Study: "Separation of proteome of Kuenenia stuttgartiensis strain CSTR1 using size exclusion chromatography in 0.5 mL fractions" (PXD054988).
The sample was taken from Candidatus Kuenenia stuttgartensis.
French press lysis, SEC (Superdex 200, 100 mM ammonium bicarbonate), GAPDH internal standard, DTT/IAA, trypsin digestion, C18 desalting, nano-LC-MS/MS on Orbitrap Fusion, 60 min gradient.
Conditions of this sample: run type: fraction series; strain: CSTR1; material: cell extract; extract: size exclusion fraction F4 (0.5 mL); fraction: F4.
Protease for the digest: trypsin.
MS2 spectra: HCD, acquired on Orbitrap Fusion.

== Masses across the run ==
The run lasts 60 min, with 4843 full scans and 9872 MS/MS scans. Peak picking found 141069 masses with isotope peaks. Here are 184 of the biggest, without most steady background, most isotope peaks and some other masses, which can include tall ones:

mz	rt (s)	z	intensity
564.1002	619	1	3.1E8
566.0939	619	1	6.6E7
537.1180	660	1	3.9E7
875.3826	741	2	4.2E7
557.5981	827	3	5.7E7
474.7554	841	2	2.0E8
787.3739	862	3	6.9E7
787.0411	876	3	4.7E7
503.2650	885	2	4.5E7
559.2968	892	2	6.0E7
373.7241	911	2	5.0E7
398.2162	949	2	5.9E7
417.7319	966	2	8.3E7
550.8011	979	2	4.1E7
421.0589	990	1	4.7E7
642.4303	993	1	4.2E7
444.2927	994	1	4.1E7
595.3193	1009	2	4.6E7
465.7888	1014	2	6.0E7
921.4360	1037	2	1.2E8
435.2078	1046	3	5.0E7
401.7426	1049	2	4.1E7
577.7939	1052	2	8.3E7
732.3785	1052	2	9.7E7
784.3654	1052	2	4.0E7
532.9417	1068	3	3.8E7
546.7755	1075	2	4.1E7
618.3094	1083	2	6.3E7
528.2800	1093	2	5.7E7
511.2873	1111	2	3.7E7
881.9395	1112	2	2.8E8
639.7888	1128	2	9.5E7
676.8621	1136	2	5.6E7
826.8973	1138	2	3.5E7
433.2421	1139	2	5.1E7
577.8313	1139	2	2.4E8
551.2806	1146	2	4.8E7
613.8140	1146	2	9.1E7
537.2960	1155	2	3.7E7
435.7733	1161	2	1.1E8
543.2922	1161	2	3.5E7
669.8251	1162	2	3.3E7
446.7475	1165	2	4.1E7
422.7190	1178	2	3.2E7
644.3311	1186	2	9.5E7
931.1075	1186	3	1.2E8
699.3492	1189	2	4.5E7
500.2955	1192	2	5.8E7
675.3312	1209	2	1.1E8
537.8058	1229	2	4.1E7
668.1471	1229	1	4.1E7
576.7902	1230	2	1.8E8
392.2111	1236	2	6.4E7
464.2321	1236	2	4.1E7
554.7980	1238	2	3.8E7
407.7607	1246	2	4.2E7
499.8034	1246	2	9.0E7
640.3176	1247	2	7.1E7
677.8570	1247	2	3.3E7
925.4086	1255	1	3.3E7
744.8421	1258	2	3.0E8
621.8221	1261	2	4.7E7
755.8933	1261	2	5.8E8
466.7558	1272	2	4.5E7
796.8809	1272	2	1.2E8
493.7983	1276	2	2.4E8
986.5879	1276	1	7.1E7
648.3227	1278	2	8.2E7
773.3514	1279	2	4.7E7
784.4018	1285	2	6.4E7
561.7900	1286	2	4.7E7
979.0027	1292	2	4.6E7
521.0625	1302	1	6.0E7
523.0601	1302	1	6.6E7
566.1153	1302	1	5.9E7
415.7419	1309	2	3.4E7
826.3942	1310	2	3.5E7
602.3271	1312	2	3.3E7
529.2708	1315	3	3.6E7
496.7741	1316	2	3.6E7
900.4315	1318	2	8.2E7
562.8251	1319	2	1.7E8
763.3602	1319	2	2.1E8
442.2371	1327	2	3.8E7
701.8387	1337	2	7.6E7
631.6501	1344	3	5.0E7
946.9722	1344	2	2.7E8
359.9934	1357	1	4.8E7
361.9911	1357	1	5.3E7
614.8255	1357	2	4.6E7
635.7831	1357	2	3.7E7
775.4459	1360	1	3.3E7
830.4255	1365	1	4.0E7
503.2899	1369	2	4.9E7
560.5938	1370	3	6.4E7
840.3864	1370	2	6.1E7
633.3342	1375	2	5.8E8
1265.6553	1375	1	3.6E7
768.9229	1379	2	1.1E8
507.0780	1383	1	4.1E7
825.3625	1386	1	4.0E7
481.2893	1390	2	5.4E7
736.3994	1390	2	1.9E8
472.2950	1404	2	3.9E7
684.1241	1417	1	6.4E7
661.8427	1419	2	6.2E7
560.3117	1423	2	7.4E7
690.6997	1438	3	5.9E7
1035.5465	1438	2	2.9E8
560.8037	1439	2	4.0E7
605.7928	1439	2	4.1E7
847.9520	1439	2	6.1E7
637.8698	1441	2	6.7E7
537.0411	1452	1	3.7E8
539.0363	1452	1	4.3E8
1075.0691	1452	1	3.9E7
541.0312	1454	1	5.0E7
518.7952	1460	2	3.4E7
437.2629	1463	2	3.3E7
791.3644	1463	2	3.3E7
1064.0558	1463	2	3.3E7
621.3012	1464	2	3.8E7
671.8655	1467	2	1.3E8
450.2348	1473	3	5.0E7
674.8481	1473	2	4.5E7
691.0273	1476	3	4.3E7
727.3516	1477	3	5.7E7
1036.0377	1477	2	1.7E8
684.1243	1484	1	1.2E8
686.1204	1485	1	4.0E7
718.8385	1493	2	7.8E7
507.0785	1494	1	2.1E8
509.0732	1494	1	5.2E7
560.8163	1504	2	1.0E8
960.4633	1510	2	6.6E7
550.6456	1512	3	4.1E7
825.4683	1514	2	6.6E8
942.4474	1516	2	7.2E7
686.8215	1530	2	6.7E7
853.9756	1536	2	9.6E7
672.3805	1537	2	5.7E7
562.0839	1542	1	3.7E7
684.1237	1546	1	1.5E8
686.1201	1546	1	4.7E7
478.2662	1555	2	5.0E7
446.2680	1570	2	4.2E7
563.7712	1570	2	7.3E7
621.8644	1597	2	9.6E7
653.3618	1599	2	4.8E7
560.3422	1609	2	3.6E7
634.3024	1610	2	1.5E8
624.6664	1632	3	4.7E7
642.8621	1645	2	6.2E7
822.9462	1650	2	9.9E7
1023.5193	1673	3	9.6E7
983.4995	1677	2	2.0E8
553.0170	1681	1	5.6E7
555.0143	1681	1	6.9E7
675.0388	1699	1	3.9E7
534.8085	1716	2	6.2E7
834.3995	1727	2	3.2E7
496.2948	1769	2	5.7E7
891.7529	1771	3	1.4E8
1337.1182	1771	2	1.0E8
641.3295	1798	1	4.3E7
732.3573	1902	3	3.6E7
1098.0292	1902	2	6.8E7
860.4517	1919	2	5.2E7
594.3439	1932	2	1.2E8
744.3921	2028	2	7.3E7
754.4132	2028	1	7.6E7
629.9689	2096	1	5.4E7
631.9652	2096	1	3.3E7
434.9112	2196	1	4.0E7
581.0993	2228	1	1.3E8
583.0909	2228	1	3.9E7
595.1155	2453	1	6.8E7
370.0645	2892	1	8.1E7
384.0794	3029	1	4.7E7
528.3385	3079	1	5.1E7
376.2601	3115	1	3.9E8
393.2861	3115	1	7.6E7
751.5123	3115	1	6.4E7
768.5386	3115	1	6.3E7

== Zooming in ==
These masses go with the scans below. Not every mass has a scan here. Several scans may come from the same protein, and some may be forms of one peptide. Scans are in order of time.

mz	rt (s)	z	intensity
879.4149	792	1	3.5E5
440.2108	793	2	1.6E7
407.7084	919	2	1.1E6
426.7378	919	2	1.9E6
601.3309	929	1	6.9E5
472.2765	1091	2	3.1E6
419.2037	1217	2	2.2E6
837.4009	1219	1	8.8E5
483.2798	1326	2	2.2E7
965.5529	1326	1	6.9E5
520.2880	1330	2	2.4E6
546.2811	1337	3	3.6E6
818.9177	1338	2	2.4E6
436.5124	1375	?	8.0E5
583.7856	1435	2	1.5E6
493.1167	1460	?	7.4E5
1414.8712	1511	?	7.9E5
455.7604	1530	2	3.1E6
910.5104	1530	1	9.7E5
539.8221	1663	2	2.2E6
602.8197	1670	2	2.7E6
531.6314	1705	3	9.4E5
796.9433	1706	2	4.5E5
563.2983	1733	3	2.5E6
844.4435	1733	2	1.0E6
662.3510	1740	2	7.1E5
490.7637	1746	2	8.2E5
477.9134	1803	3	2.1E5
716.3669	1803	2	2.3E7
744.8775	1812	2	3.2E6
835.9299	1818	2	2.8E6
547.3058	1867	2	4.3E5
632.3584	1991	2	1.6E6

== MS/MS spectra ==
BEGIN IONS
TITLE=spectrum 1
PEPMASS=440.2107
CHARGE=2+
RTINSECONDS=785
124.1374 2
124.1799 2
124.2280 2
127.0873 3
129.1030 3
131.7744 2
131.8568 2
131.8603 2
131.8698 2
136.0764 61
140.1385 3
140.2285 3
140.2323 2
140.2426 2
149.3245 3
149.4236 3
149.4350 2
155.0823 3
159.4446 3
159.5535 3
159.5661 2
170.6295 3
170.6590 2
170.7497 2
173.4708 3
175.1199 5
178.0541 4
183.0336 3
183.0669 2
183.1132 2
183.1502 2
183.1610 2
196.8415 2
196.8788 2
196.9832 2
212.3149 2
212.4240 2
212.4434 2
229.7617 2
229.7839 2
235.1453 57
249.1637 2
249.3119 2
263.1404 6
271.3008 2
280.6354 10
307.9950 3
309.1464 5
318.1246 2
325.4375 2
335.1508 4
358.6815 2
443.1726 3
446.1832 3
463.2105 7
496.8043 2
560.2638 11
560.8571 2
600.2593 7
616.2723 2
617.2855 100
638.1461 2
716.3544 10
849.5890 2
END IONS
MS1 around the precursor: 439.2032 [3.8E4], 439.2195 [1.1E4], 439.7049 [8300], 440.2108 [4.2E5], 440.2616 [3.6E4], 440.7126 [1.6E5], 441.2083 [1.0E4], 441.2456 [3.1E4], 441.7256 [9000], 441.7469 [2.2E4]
Labelled peaks: y(1) +R (175.1199); y(2) +C(cam) (335.1508); y(3) +Q (463.2105); y(4) +P (560.2638); y(4) 2+ (280.6354); y(5) +G (617.2855); y(5) 2+ (309.1464); y(6) +V (716.3544); y(6) 2+ (358.6815); b(2) +YV (263.1404); y(2)-NH3 (318.1246); y(3)-NH3 (446.1832); y(5)-NH3 (600.2593); a(2) (235.1453); int GP-CO (127.0873); int GP (155.0823); int GPQC(cam) (443.1726); immonium Y (136.0764)
Peptide candidates:
#1 YVGPQC(cam)R | 0.99

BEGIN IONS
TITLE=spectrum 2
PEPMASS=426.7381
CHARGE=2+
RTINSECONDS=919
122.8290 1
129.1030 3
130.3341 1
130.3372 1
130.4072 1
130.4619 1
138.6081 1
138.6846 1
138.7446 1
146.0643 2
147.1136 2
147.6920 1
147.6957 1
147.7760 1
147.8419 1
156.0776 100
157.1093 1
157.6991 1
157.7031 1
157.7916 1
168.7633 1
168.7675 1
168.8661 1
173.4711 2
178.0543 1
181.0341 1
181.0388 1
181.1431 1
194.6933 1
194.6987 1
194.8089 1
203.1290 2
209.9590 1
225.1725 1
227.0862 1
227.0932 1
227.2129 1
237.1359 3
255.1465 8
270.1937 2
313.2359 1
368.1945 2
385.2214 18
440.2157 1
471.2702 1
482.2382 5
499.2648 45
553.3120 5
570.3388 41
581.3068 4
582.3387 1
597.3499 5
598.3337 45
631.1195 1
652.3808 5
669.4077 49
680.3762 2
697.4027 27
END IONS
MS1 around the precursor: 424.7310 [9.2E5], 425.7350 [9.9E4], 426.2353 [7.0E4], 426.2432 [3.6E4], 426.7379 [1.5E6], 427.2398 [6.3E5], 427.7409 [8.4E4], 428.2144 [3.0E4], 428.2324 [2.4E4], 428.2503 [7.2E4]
Labelled peaks: y(1) +H (156.0776); y(2) +V (255.1465); b(2) +RL (270.1937); b(3) +D (385.2214); b(4) +N (499.2648); b(5) +V (598.3337); b(6) +V (697.4027); y(2)-H2O (237.1359); b(3)-NH3 (368.1945); b(4)-NH3 (482.2382); b(5)-NH3 (581.3068); b(6)-NH3 (680.3762); a(4) (471.2702); a(5) (570.3388); a(6) (669.4077)
Peptide candidates:
#1 RLDNVVH | 0.98

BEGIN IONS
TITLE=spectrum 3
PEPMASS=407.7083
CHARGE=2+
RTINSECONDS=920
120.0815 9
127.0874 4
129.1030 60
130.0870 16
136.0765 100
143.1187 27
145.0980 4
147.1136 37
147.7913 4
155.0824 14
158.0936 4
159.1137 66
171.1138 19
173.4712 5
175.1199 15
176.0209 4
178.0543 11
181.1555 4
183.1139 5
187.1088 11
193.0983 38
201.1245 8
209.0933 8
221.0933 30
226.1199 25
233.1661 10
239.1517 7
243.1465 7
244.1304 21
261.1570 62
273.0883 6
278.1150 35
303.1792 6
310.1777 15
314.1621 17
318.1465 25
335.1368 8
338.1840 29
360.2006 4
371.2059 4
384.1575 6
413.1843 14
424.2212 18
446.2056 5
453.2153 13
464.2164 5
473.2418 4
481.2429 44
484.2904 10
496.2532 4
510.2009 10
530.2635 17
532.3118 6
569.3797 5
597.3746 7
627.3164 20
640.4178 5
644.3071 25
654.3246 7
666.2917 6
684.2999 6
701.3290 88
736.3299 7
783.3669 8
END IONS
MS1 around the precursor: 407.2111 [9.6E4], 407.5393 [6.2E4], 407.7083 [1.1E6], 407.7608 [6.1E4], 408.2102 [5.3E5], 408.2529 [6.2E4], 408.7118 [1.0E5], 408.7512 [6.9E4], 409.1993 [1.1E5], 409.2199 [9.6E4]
Labelled peaks: y(1) +K (147.1136); y(2) +N (261.1570); y(3) +Y (424.2212); y(4) +G (481.2429); y(5) +Y (644.3071); y(6) +G (701.3290); b(2) +IG (171.1138); y(1)-H2O (129.1030); y(1)-NH3 (130.0870); y(2)-H2O (243.1465); y(2)-NH3 (244.1304); y(4)-NH3 (464.2164); y(6)-NH3 (684.2999); a(2) (143.1187); int GY-CO (193.0983); int GY (221.0933); int YN (278.1150); int GYN (335.1368); int YGY (384.1575); immonium Y (136.0765)
Peptide candidates:
#1 IGYGYNK | 0.99

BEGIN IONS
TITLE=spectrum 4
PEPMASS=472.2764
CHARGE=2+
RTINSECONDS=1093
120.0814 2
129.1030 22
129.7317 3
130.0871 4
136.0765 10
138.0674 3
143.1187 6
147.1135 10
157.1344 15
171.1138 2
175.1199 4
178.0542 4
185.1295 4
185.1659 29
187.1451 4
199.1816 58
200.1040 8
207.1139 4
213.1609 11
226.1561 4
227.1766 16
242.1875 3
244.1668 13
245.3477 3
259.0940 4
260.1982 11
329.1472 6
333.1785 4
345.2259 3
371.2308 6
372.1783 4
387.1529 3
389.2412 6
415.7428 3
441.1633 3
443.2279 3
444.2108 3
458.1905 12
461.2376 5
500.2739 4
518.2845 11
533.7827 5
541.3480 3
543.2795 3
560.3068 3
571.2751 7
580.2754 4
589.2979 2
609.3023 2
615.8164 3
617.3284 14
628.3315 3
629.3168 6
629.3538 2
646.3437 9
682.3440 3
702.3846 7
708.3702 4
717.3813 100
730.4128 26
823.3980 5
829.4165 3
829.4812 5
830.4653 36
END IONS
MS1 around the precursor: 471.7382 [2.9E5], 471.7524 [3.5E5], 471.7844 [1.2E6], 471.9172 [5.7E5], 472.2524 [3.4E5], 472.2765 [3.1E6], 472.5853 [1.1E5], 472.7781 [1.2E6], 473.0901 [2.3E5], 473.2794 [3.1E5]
Labelled peaks: y(1) +K (147.1135); y(2) +L (260.1982); y(3) +E (389.2412); y(4) +E (518.2845); y(5) +Q (646.3437); y(6) +A (717.3813); y(7) +L (830.4653); b(2) +IL (227.1766); y(1)-H2O (129.1030); y(1)-NH3 (130.0871); y(2)-H2O (242.1875); y(3)-H2O (371.2308); y(4)-H2O (500.2739); y(5)-H2O (628.3315); y(5)-NH3 (629.3168); a(2) (199.1816); int LA-CO (157.1344); int LA (185.1295); int AQ (200.1040); int EE (259.0940); int AQE (329.1472); int EEL (372.1783); int QEE (387.1529); int AQEE (458.1905)
Peptide candidates:
#1 ILAQEELK | 0.99
Probable co-eluting peptide: IVIGVQGEK (2+), giving b(2) (213.1609); y(3) (333.1785); y(4) (461.2376); y(5) (560.3068); y(6) (617.3284); y(7) (730.4128); y(8) (829.4812)

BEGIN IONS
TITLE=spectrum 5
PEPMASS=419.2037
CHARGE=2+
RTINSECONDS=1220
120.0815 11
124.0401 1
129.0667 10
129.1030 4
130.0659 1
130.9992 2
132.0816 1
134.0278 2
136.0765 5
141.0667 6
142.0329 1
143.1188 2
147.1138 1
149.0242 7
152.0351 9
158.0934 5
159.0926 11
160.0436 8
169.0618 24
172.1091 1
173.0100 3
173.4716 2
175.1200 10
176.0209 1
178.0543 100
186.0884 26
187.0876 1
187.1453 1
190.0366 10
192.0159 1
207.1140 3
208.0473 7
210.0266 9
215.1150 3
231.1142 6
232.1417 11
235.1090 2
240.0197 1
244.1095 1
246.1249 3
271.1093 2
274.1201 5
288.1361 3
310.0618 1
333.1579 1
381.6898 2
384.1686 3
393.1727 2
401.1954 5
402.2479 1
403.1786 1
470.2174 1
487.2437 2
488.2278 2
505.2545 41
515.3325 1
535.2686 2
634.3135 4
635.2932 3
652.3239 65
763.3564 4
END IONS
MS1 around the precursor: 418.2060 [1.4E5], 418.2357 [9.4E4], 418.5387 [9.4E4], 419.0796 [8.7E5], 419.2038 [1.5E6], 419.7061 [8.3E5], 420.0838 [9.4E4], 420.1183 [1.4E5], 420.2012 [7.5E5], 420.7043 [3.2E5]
Labelled peaks: y(1) +R (175.1200); y(2) +G (232.1417); y(4) +SW (505.2545); y(5) +F (652.3239); b(2) +GQ (186.0884); b(3) +F (333.1579); y(2)-NH3 (215.1150); y(3)-NH3 (401.1954); y(4)-H2O (487.2437); y(4)-NH3 (488.2278); y(5)-H2O (634.3135); y(5)-NH3 (635.2932); y(6)-NH3 (763.3564); y(6)-H2O 2+ (381.6898); b(2)-NH3 (169.0618); a(2) (158.0934); int FS-CO (207.1140); int FS (235.1090); int WG (244.1095); int SW-CO (246.1249); int SW (274.1201); immonium F (120.0815); immonium W (159.0926)
Peptide candidates:
#1 GQFSWGR | 0.95

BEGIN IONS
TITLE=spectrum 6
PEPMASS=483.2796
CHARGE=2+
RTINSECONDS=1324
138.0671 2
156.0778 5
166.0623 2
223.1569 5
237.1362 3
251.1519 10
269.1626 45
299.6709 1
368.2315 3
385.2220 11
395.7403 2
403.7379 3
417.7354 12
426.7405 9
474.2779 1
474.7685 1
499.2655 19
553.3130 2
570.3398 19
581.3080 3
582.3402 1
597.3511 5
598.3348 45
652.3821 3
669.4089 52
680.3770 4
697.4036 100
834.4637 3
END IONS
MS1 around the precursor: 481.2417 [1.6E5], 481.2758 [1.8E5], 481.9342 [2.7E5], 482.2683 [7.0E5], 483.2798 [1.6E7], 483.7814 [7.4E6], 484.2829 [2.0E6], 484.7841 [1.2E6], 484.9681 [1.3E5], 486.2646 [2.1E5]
Against scan 2, the neutral mass is about 113.08 Da heavier. The peaks in common include scan 2's b(3), b(4), b(5) and b(6). Moved by the same mass: scan 2's y(1) to 269.1626 (y(2) here), y(2) to 368.2315 (y(3) here).
Labelled peaks: y(2) +HL (269.1626); y(3) +V (368.2315); b(3) +RLD (385.2220); b(4) +N (499.2655); b(5) +V (598.3348); b(5) 2+ (299.6709); b(6) +V (697.4036); b(7) +H (834.4637); b(7) 2+ (417.7354); y(2)-H2O (251.1519); b(5)-NH3 (581.3080); b(6)-NH3 (680.3770); a(5) (570.3398); a(6) (669.4089); prec-H2O 2+ (474.2779); prec-NH3 2+ (474.7685); int VH (237.1362)
Peptide candidates:
#1 RLDNVVHL | 0.99

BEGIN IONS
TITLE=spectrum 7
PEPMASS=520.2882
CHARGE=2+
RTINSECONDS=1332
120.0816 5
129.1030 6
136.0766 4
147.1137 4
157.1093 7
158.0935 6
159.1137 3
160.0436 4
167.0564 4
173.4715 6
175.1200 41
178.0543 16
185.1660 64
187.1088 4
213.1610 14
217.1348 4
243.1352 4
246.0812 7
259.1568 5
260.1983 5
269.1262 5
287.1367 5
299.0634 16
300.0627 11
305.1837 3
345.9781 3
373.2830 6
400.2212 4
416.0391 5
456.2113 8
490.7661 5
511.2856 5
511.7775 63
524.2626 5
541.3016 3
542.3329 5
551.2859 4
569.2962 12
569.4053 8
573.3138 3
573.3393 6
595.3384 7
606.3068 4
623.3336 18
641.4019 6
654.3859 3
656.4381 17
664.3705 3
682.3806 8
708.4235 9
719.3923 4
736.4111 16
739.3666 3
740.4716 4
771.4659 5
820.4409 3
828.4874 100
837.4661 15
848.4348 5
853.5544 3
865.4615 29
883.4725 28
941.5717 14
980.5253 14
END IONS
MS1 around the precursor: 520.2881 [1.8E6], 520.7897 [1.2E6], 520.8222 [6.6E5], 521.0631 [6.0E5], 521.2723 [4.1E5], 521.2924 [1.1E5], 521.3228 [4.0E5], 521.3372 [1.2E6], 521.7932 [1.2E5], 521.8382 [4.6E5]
Labelled peaks: y(1) +R (175.1200); y(5) (573.3393); y(7) +FY (883.4725); b(4) (524.2626); b(5) +V (623.3336); b(6) +L (736.4111); b(7) +E (865.4615); y(1)-H2O (157.1093); y(1)-NH3 (158.0935); y(2)-NH3 (287.1367); y(3)-NH3 (400.2212); b(5)-NH3 (606.3068); b(6)-NH3 (719.3923); b(7)-NH3 (848.4348); a(5) (595.3384); a(6) (708.4235); a(7) (837.4661); prec-H2O 2+ (511.2856); prec-NH3 2+ (511.7775); immonium F (120.0816); immonium Y (136.0766)
Peptide candidates:
#1 RFYGVLER | 0.99
Probable co-eluting peptide: VIGDSPVILK (2+), giving y(1) (147.1137); b(2) (213.1610); y(2) (260.1983); y(3) (373.2830); b(6) (569.2962); y(5) (569.4053); y(6) (656.4381); y(7) (771.4659); y(8) (828.4874); y(9) (941.5717)

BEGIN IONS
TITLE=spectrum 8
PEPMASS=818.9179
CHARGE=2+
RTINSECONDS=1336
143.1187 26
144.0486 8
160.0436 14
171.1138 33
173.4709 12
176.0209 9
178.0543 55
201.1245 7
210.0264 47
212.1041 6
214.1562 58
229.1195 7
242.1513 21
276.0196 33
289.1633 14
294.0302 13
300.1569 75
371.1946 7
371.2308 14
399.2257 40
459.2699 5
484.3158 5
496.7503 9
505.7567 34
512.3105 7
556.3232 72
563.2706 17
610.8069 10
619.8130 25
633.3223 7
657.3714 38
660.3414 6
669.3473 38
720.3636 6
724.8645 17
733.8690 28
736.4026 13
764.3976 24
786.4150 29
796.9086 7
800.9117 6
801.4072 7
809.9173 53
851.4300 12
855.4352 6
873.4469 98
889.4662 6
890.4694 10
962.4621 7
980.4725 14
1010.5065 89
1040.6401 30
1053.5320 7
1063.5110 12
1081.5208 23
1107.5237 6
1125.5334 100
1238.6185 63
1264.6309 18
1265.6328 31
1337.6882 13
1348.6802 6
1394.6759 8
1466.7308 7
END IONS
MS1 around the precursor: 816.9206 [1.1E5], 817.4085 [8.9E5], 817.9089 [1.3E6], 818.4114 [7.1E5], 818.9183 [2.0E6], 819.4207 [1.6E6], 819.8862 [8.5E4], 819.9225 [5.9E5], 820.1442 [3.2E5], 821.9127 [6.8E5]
Labelled peaks: y(3) +GGR (289.1633); y(5) +GL (459.2699); y(6) +P (556.3232); y(7) +T (657.3714); y(8) +E (786.4150); y(9) +S (873.4469); y(10) +H (1010.5065); y(10) 2+ (505.7567); y(11) +D (1125.5334); y(11) 2+ (563.2706); y(12) +L (1238.6185); y(12) 2+ (619.8130); y(13) +V (1337.6882); y(13) 2+ (669.3473); y(14) +E (1466.7308); y(14) 2+ (733.8690); b(2) +GI (171.1138); b(3) +E (300.1569); b(4) +V (399.2257); b(5) +L (512.3105); b(7) +DH (764.3976); b(8) +S (851.4300); b(9) +E (980.4725); b(10) +T (1081.5208); b(13) +PGL (1348.6802); y(9)-H2O (855.4352); y(10)-H2O 2+ (496.7503); y(11)-H2O (1107.5237); y(12)-H2O 2+ (610.8069); y(13)-H2O 2+ (660.3414); y(14)-H2O 2+ (724.8645); b(9)-H2O (962.4621); b(10)-H2O (1063.5110); a(2) (143.1187); a(4) (371.2308); a(5) (484.3158); a(7) (736.4026); a(10) (1053.5320); prec-H2O 2+ (809.9173); int EV-CO (201.1245); int EV (229.1195)
Peptide candidates:
#1 GIEVLDHSETPGLGGR | 0.99

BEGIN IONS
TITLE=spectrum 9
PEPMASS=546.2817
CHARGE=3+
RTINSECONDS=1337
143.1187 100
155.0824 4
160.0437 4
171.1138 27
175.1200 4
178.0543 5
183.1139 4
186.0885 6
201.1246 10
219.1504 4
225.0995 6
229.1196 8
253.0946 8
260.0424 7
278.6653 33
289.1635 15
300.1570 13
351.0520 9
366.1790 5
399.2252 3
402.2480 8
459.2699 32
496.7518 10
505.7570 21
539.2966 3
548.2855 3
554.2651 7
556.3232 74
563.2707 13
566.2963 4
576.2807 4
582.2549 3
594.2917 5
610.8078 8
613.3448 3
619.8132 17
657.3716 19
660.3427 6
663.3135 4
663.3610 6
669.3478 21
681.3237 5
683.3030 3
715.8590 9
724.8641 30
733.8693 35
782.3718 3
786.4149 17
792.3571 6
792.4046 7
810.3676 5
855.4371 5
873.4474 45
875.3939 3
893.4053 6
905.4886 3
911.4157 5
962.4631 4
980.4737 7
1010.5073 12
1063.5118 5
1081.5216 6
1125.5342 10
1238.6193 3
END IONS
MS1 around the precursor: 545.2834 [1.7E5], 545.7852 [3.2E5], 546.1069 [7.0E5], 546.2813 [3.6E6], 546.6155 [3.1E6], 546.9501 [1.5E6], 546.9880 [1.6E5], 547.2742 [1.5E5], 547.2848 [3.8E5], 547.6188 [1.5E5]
The same neutral mass as scan 8, at another charge and at about the same time. Recurring here: scan 8's y(10), y(10) 2+, y(11), y(11) 2+, y(12), y(12) 2+, y(13) 2+ and y(14) 2+.
Labelled peaks: y(1) +R (175.1200); y(3) +GG (289.1635); y(4) +L (402.2480); y(5) +G (459.2699); y(6) +P (556.3232); y(6) 2+ (278.6653); y(7) +T (657.3716); y(8) +E (786.4149); y(9) +S (873.4474); y(10) +H (1010.5073); y(10) 2+ (505.7570); y(11) +D (1125.5342); y(11) 2+ (563.2707); y(12) +L (1238.6193); y(12) 2+ (619.8132); y(13) 2+ +V (669.3478); y(14) 2+ +E (733.8693); b(2) +GI (171.1138); b(3) +E (300.1570); b(4) +V (399.2252); b(9) (980.4737); b(10) +T (1081.5216); y(6)-NH3 (539.2966); y(9)-H2O (855.4371); y(10)-H2O 2+ (496.7518); y(11)-H2O 2+ (554.2651); y(12)-H2O 2+ (610.8078); y(13)-H2O 2+ (660.3427); y(14)-H2O 2+ (724.8641); b(9)-H2O (962.4631); b(10)-H2O (1063.5118); a(2) (143.1187); int PG (155.0824); int EV-CO (201.1246); int HS (225.0995); int EV (229.1196); int DH (253.0946); int LDH (366.1790)
Peptide candidates:
#1 GIEVLDHSETPGLGGR | 0.99

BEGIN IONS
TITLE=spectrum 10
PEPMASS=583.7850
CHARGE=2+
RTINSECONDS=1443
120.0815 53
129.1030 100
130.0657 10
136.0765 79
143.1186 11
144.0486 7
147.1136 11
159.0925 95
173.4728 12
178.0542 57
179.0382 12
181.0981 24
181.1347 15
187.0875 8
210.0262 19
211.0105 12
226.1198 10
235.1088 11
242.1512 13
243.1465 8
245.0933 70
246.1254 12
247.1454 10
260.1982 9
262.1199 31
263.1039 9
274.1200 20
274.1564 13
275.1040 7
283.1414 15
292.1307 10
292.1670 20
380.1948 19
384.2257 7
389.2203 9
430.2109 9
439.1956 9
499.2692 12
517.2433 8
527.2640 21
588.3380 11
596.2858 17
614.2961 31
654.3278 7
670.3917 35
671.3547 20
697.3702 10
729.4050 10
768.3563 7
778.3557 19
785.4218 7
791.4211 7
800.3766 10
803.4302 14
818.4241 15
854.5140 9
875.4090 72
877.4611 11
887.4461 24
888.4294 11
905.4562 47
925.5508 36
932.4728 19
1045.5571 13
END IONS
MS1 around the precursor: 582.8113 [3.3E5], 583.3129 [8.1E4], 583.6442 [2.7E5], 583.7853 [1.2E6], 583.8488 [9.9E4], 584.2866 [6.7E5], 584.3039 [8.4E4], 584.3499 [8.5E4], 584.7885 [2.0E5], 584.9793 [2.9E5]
Labelled peaks: y(2) +WG (262.1199); y(7) (778.3557); y(8) +P (875.4090); b(2) +KY (292.1670); b(3) +P (389.2203); b(6) +PGQ (671.3547); b(7) +F (818.4241); b(8) +S (905.4562); b(2)-H2O (274.1564); b(6)-NH3 (654.3278); b(8)-H2O (887.4461); b(8)-NH3 (888.4294); a(8) (877.4611); int PGQ (283.1414); int PPGQ (380.1948); int PGQF (430.2109); int PGQFS (517.2433); int PPGQF (527.2640); int PPGQFS (614.2961); immonium F (120.0815); immonium Y (136.0765); immonium W (159.0925)
Peptide candidates:
#1 KYPPGQFSWG | 0.99

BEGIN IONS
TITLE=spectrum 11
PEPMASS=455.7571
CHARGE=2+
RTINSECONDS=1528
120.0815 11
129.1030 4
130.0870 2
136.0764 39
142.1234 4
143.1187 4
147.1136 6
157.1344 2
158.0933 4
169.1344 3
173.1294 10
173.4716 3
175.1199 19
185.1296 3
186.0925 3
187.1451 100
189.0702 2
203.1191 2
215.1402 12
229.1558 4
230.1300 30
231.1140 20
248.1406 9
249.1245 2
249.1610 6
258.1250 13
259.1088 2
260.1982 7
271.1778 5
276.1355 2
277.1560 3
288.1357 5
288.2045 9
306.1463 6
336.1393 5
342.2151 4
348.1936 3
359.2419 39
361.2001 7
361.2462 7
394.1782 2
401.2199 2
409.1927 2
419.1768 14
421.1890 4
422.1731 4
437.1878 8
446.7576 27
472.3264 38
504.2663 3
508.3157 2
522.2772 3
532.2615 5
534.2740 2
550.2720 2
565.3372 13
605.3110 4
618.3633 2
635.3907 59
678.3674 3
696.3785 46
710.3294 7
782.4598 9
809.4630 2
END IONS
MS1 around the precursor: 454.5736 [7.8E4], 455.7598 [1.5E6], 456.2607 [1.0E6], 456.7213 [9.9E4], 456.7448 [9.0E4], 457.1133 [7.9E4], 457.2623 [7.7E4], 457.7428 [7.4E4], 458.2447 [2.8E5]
Labelled peaks: y(1) +K (147.1136); y(2) +I (260.1982); y(3) +T (361.2462); y(4) +F (508.3157); y(5) +G (565.3372); y(6) +M (696.3785); y(7) +I (809.4630); b(2) +TI (215.1402); b(5) +MGF (550.2720); y(1)-H2O (129.1030); y(1)-NH3 (130.0870); y(6)-H2O (678.3674); b(5)-H2O (532.2615); a(2) (187.1451); a(5) (522.2772); prec-H2O 2+ (446.7576); int GFT-H2O (288.1357); int GFT (306.1463); int MGF (336.1393); int MGFT (437.1878); immonium F (120.0815)
Peptide candidates:
#1 TIMGFTIK | 0.99
Probable co-eluting peptide: QFYLALR (2+), giving y(1) (175.1199); b(2) (276.1355); y(2) (288.2045); y(3) (359.2419); y(4) (472.3264); y(5) (635.3907); y(6) (782.4598)

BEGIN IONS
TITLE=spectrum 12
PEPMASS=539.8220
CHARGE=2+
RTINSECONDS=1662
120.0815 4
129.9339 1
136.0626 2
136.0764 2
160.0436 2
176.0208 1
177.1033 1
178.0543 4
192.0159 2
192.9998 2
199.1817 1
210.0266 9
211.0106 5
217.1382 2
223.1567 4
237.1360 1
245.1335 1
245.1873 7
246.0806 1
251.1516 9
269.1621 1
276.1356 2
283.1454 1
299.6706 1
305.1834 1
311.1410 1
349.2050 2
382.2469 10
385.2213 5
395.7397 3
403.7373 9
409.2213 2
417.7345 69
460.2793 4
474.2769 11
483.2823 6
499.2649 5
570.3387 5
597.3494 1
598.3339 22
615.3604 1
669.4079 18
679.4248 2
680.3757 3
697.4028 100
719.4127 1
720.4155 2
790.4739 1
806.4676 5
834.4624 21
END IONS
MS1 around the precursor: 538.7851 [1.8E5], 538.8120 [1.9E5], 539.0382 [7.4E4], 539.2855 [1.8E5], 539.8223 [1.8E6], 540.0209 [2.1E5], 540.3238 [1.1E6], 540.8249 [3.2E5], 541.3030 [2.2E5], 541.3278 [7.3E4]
Against scan 6, this peptide measures about 113.08 Da heavier. The peaks in common include scan 6's b(3), b(4), b(5), b(5) 2+, b(6), b(7) and b(7) 2+. Moved by the same mass: that scan's y(2) to 382.2469 (y(3) here).
Labelled peaks: y(2) +LL (245.1873); y(3) +H (382.2469); b(3) +RLD (385.2213); b(4) +N (499.2649); b(5) +V (598.3339); b(5) 2+ (299.6706); b(6) +V (697.4028); b(6) 2+ (349.2050); b(7) +H (834.4624); b(7) 2+ (417.7345); b(8) 2+ +L (474.2769); b(6)-NH3 (680.3757); b(7)-NH3 2+ (409.2213); a(5) (570.3387); a(6) (669.4079); a(7) (806.4676); int HL-CO (223.1567); int VH (237.1360); int HL (251.1516)
Peptide candidates:
#1 RLDNVVHLL | 0.99

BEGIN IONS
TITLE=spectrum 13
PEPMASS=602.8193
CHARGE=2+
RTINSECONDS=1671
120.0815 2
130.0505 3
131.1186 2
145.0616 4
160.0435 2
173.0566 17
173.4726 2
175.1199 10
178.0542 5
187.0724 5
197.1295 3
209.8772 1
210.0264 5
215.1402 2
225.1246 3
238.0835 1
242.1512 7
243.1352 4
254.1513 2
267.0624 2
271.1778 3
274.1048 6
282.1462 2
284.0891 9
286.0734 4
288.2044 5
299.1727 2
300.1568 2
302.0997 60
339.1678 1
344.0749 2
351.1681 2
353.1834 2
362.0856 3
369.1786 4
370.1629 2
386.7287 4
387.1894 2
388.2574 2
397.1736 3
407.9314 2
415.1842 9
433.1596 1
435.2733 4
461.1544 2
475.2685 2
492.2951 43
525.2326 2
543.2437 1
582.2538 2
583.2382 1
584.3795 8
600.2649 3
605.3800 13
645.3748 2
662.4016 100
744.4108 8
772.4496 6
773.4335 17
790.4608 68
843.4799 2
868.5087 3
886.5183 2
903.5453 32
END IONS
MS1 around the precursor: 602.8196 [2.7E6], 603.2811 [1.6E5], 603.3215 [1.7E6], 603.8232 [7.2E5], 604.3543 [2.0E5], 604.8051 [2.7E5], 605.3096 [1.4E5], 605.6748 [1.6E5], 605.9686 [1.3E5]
Labelled peaks: y(1) +R (175.1199); y(2) +I (288.2044); y(3) +F (435.2733); y(4) +G (492.2951); y(5) +I (605.3800); y(6) +G (662.4016); y(7) +Q (790.4608); y(8) +L (903.5453); b(2) +DG (173.0566); b(3) +E (302.0997); b(4) +L (415.1842); b(5) +Q (543.2437); b(6) +G (600.2649); y(2)-NH3 (271.1778); y(4)-NH3 (475.2685); y(6)-NH3 (645.3748); y(7)-NH3 (773.4335); y(8)-NH3 (886.5183); b(3)-H2O (284.0891); b(4)-H2O (397.1736); b(5)-H2O (525.2326); b(6)-H2O (582.2538); b(6)-NH3 (583.2382); a(2) (145.0616); a(3) (274.1048); a(4) (387.1894); int GE (187.0724); int EL-CO (215.1402); int EL-H2O (225.1246); int LQ (242.1512); int EL (243.1352); int GEL-H2O (282.1462); int LQG (299.1727); int GEL (300.1568); immonium F (120.0815)
Peptide candidates:
#1 DGELQGIGFIR | 0.99

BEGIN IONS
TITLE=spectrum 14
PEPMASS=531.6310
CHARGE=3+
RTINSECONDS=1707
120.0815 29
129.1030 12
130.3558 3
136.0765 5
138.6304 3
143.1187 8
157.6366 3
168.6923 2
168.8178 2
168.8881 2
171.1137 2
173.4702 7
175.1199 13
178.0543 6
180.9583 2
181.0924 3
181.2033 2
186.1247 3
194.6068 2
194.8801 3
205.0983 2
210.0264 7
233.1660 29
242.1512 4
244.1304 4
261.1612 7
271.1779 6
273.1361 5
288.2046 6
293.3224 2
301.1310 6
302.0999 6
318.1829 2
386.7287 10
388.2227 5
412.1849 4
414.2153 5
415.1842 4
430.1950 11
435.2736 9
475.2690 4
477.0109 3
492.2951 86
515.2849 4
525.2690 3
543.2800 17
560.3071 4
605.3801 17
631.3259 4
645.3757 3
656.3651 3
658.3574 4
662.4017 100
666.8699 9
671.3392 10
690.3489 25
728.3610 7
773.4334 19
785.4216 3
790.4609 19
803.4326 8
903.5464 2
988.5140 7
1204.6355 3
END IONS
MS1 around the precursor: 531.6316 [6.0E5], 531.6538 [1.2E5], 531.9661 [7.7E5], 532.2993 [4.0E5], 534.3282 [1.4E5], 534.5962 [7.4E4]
Relative to scan 13, this peptide measures about 388.25 Da heavier. Shared peaks include that scan's y(1), y(2), y(3), y(4), y(5), y(6), y(7) and y(8). Moved by the same mass: scan 13's b(3) to 690.3489 (b(6) here), b(4) to 803.4326 (b(7) here), b(6) to 988.5140 (b(9) here).
Labelled peaks: y(1) +R (175.1199); y(2) +I (288.2046); y(3) +F (435.2736); y(4) +G (492.2951); y(5) +I (605.3801); y(6) +G (662.4017); y(7) +Q (790.4609); y(8) +L (903.5464); y(11) +DGE (1204.6355); y(12) 2+ +K (666.8699); b(2) +FI (261.1612); b(6) (690.3489); b(7) +L (803.4326); b(9) +QG (988.5140); y(2)-NH3 (271.1779); y(4)-NH3 (475.2690); y(6)-NH3 (645.3757); y(7)-NH3 (773.4334); y(12)-NH3 2+ (658.3574); b(3)-H2O 2+ (186.1247); b(4)-NH3 2+ (244.1304); b(7)-H2O (785.4216); a(2) (233.1660); int GI-CO (143.1187); int GI (171.1137); int GF (205.0983); int LQ (242.1512); int DGE (302.0999); int IGF (318.1829); int DGEL (415.1842); int KDGE (430.1950); immonium F (120.0815)
Peptide candidates:
#1 FIKDGELQGIGFIR | 0.99

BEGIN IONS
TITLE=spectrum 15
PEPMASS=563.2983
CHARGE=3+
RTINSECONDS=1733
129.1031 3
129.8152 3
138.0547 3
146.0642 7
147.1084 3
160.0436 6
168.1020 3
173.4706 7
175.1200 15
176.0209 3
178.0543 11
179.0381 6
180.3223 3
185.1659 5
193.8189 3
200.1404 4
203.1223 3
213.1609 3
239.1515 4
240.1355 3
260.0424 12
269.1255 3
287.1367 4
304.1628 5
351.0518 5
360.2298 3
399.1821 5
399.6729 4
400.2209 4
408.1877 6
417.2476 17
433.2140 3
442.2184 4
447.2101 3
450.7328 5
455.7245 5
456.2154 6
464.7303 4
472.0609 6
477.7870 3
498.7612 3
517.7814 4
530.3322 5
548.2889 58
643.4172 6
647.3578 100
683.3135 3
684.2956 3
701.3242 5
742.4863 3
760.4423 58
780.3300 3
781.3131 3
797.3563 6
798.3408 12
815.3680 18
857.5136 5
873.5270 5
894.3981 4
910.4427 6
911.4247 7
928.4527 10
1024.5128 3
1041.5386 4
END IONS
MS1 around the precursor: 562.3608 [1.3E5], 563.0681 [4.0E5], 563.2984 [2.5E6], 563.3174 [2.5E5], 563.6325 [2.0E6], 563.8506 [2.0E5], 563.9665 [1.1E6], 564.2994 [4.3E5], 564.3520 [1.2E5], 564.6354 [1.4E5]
Labelled peaks: y(1) +R (175.1200); y(2) +E (304.1628); y(3) +L (417.2476); y(4) +M (548.2889); y(5) +V (647.3578); y(6) +L (760.4423); y(7) +L (873.5270); b(7) (701.3242); b(8) +N (815.3680); b(8) 2+ (408.1877); b(9) +L (928.4527); b(9) 2+ (464.7303); b(10) +L (1041.5386); y(2)-NH3 (287.1367); y(3)-NH3 (400.2209); b(2)-H2O (239.1515); b(2)-NH3 (240.1355); b(7)-H2O (683.3135); b(7)-NH3 (684.2956); b(8)-H2O (797.3563); b(8)-NH3 (798.3408); b(8)-H2O 2+ (399.1821); b(8)-NH3 2+ (399.6729); b(9)-H2O (910.4427); b(9)-NH3 (911.4247); b(9)-H2O 2+ (455.7245); b(9)-NH3 2+ (456.2154); b(10)-NH3 (1024.5128); int LV-CO (185.1659); int LV (213.1609)
Peptide candidates:
#1 QKGNTGDNLLVMLER | 0.99

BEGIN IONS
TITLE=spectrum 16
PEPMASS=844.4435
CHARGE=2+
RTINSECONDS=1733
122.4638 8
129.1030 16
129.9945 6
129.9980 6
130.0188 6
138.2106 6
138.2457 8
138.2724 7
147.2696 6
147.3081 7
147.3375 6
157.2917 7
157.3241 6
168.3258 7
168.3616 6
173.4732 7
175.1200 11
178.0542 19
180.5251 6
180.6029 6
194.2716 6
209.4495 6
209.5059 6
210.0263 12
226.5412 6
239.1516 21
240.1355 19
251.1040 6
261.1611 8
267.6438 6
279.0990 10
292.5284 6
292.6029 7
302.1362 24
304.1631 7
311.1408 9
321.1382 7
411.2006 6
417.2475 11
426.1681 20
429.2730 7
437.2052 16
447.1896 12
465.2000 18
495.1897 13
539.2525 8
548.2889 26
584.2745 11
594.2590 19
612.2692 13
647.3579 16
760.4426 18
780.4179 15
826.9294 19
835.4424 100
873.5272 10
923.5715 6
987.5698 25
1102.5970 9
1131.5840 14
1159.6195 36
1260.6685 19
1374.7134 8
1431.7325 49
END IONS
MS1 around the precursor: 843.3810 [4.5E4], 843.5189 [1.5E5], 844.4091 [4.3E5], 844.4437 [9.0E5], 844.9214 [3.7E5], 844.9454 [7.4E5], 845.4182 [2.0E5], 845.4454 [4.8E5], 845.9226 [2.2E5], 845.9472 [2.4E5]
Same neutral mass as scan 15, in a different charge state and at about the same time. The peaks in common include scan 15's y(1), y(2), y(3), y(4), y(5), y(6) and y(7).
Labelled peaks: y(1) +R (175.1200); y(2) +E (304.1631); y(3) +L (417.2475); y(4) +M (548.2889); y(5) +V (647.3579); y(6) +L (760.4426); y(7) +L (873.5272); y(8) +N (987.5698); y(9) +D (1102.5970); y(10) +G (1159.6195); y(11) +T (1260.6685); y(12) +N (1374.7134); y(13) +G (1431.7325); y(14) 2+ +K (780.4179); b(2)-H2O (239.1516); b(2)-NH3 (240.1355); b(4)-NH3 (411.2006); prec-H2O 2+ (835.4424)
Peptide candidates:
#1 QKGNTGDNLLVMLER | 0.99

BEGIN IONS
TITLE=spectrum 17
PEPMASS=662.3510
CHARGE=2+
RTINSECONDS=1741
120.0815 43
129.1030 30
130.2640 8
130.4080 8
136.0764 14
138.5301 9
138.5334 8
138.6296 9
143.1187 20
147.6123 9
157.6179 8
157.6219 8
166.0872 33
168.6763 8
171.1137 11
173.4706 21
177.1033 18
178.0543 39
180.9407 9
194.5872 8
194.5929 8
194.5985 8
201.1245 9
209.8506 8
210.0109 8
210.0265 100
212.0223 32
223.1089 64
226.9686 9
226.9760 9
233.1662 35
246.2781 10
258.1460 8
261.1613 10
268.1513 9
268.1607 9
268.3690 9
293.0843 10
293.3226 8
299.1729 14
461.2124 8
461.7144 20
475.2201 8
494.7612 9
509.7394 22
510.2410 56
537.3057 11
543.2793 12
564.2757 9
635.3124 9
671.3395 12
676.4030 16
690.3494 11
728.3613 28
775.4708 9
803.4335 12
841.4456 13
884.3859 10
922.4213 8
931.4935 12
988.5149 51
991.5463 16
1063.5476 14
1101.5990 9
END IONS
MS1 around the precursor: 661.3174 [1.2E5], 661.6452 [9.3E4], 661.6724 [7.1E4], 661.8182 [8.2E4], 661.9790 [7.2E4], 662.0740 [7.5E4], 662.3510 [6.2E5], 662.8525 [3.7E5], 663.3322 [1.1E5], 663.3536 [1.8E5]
Relative to scan 14, the neutral mass is about 269.18 Da lighter. Recurring here: that scan's b(2), b(6), b(7) and b(9). Shifted by that mass: scan 14's y(3) to 166.0872 (y(1) here), y(4) to 223.1089 (y(2) here).
Labelled peaks: y(1) +F (166.0872); y(2) +G (223.1089); y(10) (1063.5476); b(2) +FI (261.1613); b(6) (690.3494); b(7) +L (803.4335); b(8) +Q (931.4935); b(9) +G (988.5149); b(9) 2+ (494.7612); b(10) +I (1101.5990); a(2) (233.1662); int LQG (299.1729); immonium F (120.0815)
Peptide candidates:
#1 FIKDGELQGIGF | 0.99

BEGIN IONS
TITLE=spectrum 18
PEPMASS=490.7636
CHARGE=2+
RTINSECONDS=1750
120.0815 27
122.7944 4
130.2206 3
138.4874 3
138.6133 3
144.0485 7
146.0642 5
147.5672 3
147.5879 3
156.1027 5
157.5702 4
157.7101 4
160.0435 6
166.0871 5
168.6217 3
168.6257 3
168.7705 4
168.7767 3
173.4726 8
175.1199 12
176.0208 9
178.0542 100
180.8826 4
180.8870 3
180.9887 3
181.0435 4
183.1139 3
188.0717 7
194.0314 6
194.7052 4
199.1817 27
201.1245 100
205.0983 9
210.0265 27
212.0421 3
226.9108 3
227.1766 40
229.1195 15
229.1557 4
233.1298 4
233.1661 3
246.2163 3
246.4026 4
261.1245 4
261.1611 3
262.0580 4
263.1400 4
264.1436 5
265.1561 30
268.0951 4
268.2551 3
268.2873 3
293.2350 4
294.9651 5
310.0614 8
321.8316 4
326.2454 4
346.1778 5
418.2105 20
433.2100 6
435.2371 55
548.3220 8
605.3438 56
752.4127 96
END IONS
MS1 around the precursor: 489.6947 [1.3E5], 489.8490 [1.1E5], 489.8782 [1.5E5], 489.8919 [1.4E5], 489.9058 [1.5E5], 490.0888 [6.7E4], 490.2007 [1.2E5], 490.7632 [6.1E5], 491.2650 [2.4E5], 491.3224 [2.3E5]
Labelled peaks: y(1) +R (175.1199); y(3) +PY (435.2371); y(4) +I (548.3220); y(5) +G (605.3438); y(6) +F (752.4127); b(2) +DI (229.1195); b(4) +FG (433.2100); y(3)-NH3 (418.2105); a(2) (201.1245); int FG (205.0983); int PY-CO (233.1298); int IF-CO (233.1661); int PY (261.1245); int IF (261.1611); immonium F (120.0815)
Peptide candidates:
#1 DIFGIPYR | 0.98

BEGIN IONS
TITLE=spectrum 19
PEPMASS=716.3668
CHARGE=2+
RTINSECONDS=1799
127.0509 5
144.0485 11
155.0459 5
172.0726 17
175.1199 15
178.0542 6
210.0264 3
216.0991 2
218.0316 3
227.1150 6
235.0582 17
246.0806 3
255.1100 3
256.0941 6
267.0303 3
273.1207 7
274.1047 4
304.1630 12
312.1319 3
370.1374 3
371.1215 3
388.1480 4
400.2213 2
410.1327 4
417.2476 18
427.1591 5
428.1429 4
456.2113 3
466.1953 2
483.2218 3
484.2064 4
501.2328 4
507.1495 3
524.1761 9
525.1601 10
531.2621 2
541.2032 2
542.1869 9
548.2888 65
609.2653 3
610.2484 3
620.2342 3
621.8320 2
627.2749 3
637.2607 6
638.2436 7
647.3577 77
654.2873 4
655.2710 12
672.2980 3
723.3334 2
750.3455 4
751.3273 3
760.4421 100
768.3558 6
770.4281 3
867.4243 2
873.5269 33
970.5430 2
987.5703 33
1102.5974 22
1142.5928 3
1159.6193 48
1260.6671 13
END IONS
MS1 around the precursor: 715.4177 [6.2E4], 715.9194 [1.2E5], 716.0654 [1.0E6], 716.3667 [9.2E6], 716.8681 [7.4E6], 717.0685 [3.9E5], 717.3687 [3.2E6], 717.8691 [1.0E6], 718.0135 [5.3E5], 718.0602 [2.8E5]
Compared with scan 16, the neutral mass is about 256.15 Da lighter. Shared peaks include that scan's y(4), y(5), y(6), y(7), y(8), y(9), y(10) and y(11).
Labelled peaks: y(1) +R (175.1199); y(2) +E (304.1630); y(3) +L (417.2476); y(4) +M (548.2888); y(5) +V (647.3577); y(6) +L (760.4421); y(7) +L (873.5269); y(8) +N (987.5703); y(9) +D (1102.5974); y(10) +G (1159.6193); y(11) +T (1260.6671); b(2) +GN (172.0726); b(3) +T (273.1207); b(7) (672.2980); y(3)-NH3 (400.2213); y(4)-NH3 (531.2621); y(8)-NH3 (970.5430); y(10)-NH3 (1142.5928); y(11)-H2O 2+ (621.8320); b(2)-NH3 (155.0459); b(3)-H2O (255.1100); b(3)-NH3 (256.0941); b(4)-H2O (312.1319); b(5)-H2O (427.1591); b(5)-NH3 (428.1429); b(6)-H2O (541.2032); b(6)-NH3 (542.1869); b(7)-H2O (654.2873); b(7)-NH3 (655.2710); b(8)-NH3 (768.3558); b(9)-NH3 (867.4243); int NT (216.0991); int TGD (274.1047); int NTGD (388.1480)
Peptide candidates:
#1 GNTGDNLLVMLER | 0.99

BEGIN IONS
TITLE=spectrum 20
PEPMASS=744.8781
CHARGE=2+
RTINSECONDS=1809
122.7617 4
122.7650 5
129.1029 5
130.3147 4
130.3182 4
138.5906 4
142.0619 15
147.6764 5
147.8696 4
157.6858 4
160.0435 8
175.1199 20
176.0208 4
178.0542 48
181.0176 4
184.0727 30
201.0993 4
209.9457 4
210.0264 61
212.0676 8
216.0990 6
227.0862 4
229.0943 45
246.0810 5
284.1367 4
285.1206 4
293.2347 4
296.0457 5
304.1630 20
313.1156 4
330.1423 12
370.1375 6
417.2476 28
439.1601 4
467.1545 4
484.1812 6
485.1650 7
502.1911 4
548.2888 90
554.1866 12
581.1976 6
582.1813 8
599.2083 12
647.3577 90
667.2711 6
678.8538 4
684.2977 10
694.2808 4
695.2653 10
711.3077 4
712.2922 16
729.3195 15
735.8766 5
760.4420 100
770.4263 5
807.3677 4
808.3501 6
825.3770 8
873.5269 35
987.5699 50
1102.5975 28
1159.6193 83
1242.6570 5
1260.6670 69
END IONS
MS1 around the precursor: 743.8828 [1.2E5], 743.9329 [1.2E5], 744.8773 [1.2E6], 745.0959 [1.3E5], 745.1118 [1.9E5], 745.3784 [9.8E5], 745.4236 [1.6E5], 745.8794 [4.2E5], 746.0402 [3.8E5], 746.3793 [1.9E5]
Labelled peaks: -
Peptide candidates: unidentified

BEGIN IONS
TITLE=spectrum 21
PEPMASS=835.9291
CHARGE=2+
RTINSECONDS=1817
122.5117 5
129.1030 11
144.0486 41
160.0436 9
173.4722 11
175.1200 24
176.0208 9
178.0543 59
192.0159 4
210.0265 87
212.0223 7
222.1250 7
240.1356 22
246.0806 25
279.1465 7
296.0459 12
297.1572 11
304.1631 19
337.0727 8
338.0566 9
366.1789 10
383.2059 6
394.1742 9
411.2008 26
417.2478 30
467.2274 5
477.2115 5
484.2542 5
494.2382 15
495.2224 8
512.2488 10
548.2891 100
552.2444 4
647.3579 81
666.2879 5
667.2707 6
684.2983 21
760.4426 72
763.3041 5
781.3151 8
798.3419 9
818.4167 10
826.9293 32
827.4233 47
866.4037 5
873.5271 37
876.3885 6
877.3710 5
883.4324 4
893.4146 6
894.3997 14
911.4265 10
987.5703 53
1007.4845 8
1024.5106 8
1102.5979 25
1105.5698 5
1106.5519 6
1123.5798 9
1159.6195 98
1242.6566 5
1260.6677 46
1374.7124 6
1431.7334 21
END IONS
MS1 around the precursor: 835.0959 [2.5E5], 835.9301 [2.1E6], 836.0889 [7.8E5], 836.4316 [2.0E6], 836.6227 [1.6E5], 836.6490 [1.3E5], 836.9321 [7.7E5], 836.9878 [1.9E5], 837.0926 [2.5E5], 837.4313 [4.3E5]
Compared with scan 16, the neutral mass is about 17.03 Da lighter. Shared peaks include that scan's y(6), y(7), y(8), y(9), y(10), y(11), y(12) and y(13).
Labelled peaks: y(1) +R (175.1200); y(2) +E (304.1631); y(3) +L (417.2478); y(4) +M (548.2891); y(5) +V (647.3579); y(6) +L (760.4426); y(7) +L (873.5271); y(8) +N (987.5703); y(9) +D (1102.5979); y(10) +G (1159.6195); y(11) +T (1260.6677); y(12) +N (1374.7124); y(13) +G (1431.7334); b(2) +(pyro)-QK (240.1356); b(3) +G (297.1572); b(4) +N (411.2008); b(5) +T (512.2488); b(7) +GD (684.2983); b(8) +N (798.3419); b(9) +L (911.4265); b(10) +L (1024.5106); b(11) +V (1123.5798); y(11)-H2O (1242.6566); b(2)-H2O (222.1250); b(3)-H2O (279.1465); b(4)-NH3 (394.1742); b(5)-H2O (494.2382); b(5)-NH3 (495.2224); b(6)-NH3 (552.2444); b(7)-H2O (666.2879); b(7)-NH3 (667.2707); b(8)-NH3 (781.3151); b(9)-H2O (893.4146); b(9)-NH3 (894.3997); b(10)-NH3 (1007.4845); b(11)-H2O (1105.5698); b(11)-NH3 (1106.5519); a(4) (383.2059); a(5) (484.2542); a(9) (883.4324); prec-H2O 2+ (826.9293); prec-NH3 2+ (827.4233)
Peptide candidates:
#1 (pyro)-QKGNTGDNLLVMLER | 0.99

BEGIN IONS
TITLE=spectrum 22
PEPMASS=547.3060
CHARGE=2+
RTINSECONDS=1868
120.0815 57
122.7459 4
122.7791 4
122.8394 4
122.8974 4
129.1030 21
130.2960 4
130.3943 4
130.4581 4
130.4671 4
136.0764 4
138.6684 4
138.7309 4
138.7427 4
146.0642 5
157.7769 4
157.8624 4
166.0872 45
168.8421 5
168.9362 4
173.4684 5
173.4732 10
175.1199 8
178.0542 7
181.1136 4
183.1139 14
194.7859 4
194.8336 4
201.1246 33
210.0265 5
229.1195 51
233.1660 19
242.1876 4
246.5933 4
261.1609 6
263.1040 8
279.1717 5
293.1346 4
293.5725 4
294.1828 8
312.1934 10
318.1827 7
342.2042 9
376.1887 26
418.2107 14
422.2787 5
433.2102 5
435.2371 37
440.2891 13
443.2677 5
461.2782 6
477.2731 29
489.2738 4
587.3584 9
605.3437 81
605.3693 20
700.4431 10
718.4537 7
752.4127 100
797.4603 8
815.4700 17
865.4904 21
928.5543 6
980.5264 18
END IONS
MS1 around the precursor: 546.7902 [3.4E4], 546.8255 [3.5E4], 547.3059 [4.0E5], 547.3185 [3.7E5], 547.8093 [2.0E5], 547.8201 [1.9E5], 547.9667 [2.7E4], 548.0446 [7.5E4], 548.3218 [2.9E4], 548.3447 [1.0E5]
Compared with scan 18, this peptide measures about 113.08 Da heavier. Shared peaks include scan 18's y(1), y(3), y(5) and y(6). Shifted by that mass: that scan's b(2) to 342.2042 (b(3) here).
Labelled peaks: y(1) +R (175.1199); y(3) +PY (435.2371); y(5) +GI (605.3437); y(6) +F (752.4127); y(7) +I (865.4904); y(8) +D (980.5264); b(2) +LD (229.1195); b(3) +I (342.2042); b(4) +F (489.2738); y(3)-NH3 (418.2107); a(2) (201.1246); a(4) (461.2782); int IF-CO (233.1660); int IF (261.1609); int IFG (318.1827); int DIF (376.1887); int DIFG (433.2102); immonium F (120.0815); immonium Y (136.0764)
Peptide candidates:
#1 LDIFGIPYR | 0.99

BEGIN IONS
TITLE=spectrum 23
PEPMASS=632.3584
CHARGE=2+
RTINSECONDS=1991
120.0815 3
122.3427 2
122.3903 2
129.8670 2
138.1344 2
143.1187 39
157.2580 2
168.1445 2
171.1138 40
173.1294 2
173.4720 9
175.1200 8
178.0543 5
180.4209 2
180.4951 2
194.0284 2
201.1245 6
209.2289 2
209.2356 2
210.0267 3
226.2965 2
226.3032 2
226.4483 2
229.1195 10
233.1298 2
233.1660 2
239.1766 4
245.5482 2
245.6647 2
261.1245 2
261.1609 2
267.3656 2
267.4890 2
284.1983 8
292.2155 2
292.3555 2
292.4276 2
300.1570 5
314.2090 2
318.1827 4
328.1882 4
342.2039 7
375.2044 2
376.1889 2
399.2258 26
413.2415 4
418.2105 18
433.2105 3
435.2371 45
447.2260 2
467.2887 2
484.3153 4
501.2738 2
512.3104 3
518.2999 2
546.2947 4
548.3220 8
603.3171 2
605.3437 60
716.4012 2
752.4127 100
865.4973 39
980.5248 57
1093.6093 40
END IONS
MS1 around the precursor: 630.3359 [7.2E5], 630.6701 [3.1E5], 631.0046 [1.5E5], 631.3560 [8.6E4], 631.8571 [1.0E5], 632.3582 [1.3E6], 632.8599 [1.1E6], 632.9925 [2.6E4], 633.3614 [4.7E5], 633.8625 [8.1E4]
Relative to scan 22, this peptide measures about 170.10 Da heavier. Recurring here: scan 22's y(1), y(3), y(5), y(6), y(7) and y(8). Moved by the same mass: scan 22's b(2) to 399.2258 (b(4) here), b(3) to 512.3104 (b(5) here).
Labelled peaks: y(1) +R (175.1200); y(3) +PY (435.2371); y(4) +I (548.3220); y(5) +G (605.3437); y(6) +F (752.4127); y(7) +I (865.4973); y(8) +D (980.5248); y(9) +L (1093.6093); b(2) +AV (171.1138); b(3) +L (284.1983); b(4) +D (399.2258); b(5) +I (512.3104); b(7) +FG (716.4012); y(3)-NH3 (418.2105); a(2) (143.1187); a(5) (484.3153); int LD-CO (201.1245); int LD (229.1195); int PY-CO (233.1298); int IF-CO (233.1660); int PY (261.1245); int IF (261.1609); int IFG (318.1827); int VLD (328.1882); int LDI (342.2039); int DIF (376.1889); int DIFG (433.2105); immonium F (120.0815)
Peptide candidates:
#1 AVLDIFGIPYR | 0.99

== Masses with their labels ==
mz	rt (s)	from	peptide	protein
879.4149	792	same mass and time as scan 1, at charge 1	YVGPQC(cam)R	rpsD
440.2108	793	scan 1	YVGPQC(cam)R	rpsD
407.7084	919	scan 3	IGYGYNK	NqrC
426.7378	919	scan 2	RLDNVVH	rpsD
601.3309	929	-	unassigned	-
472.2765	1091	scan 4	ILAQEELK	Uncharacterized protein (Q1PXG4)
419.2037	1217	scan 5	GQFSWGR	rpsD
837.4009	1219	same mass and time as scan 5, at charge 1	GQFSWGR	rpsD
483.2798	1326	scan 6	RLDNVVHL	rpsD
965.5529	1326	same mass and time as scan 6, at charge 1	RLDNVVHL	rpsD
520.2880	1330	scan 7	RFYGVLER	rpsD
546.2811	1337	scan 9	GIEVLDHSETPGLGGR	NqrC
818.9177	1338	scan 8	GIEVLDHSETPGLGGR	NqrC
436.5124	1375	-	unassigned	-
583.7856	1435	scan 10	KYPPGQFSWG	rpsD
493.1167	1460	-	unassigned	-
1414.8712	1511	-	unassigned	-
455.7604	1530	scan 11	TIMGFTIK	NqrC
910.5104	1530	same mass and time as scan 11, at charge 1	TIMGFTIK	NqrC
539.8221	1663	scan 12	RLDNVVHLL	rpsD
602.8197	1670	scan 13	DGELQGIGFIR	NqrC
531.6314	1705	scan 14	FIKDGELQGIGFIR	NqrC
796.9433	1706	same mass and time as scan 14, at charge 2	FIKDGELQGIGFIR	NqrC
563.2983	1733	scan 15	QKGNTGDNLLVMLER	rpsD
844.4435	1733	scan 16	QKGNTGDNLLVMLER	rpsD
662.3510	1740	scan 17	FIKDGELQGIGF	NqrC
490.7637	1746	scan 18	DIFGIPYR	NqrC
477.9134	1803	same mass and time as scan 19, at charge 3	GNTGDNLLVMLER	rpsD
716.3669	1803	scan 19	GNTGDNLLVMLER	rpsD
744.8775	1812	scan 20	unassigned	-
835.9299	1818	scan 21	(pyro)-QKGNTGDNLLVMLER	rpsD
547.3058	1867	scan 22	LDIFGIPYR	NqrC
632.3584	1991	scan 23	AVLDIFGIPYR	NqrC

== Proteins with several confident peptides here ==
- Scans 1, 2, 5, 6, 7, 10, 12, 15, 16, 19 and 21: 9 peptides of Small ribosomal subunit protein uS4 (rpsD, A0A2C9CID0, Kuenenia stuttgartiensis). These scans cover residues 27-33, 60-70, 88-95 and 107-130 of its 231 residues.
- Scans 3, 8, 9, 11, 13, 14, 17, 18, 22 and 23: 9 peptides of Putative Na(+)-translocating NADH-quinone reductase subunit C (NqrC, Q1Q256, Kuenenia stuttgartiensis). These scans cover residues 47-57, 62-69, 105-118, 121-127 and 146-161 of its 227 residues.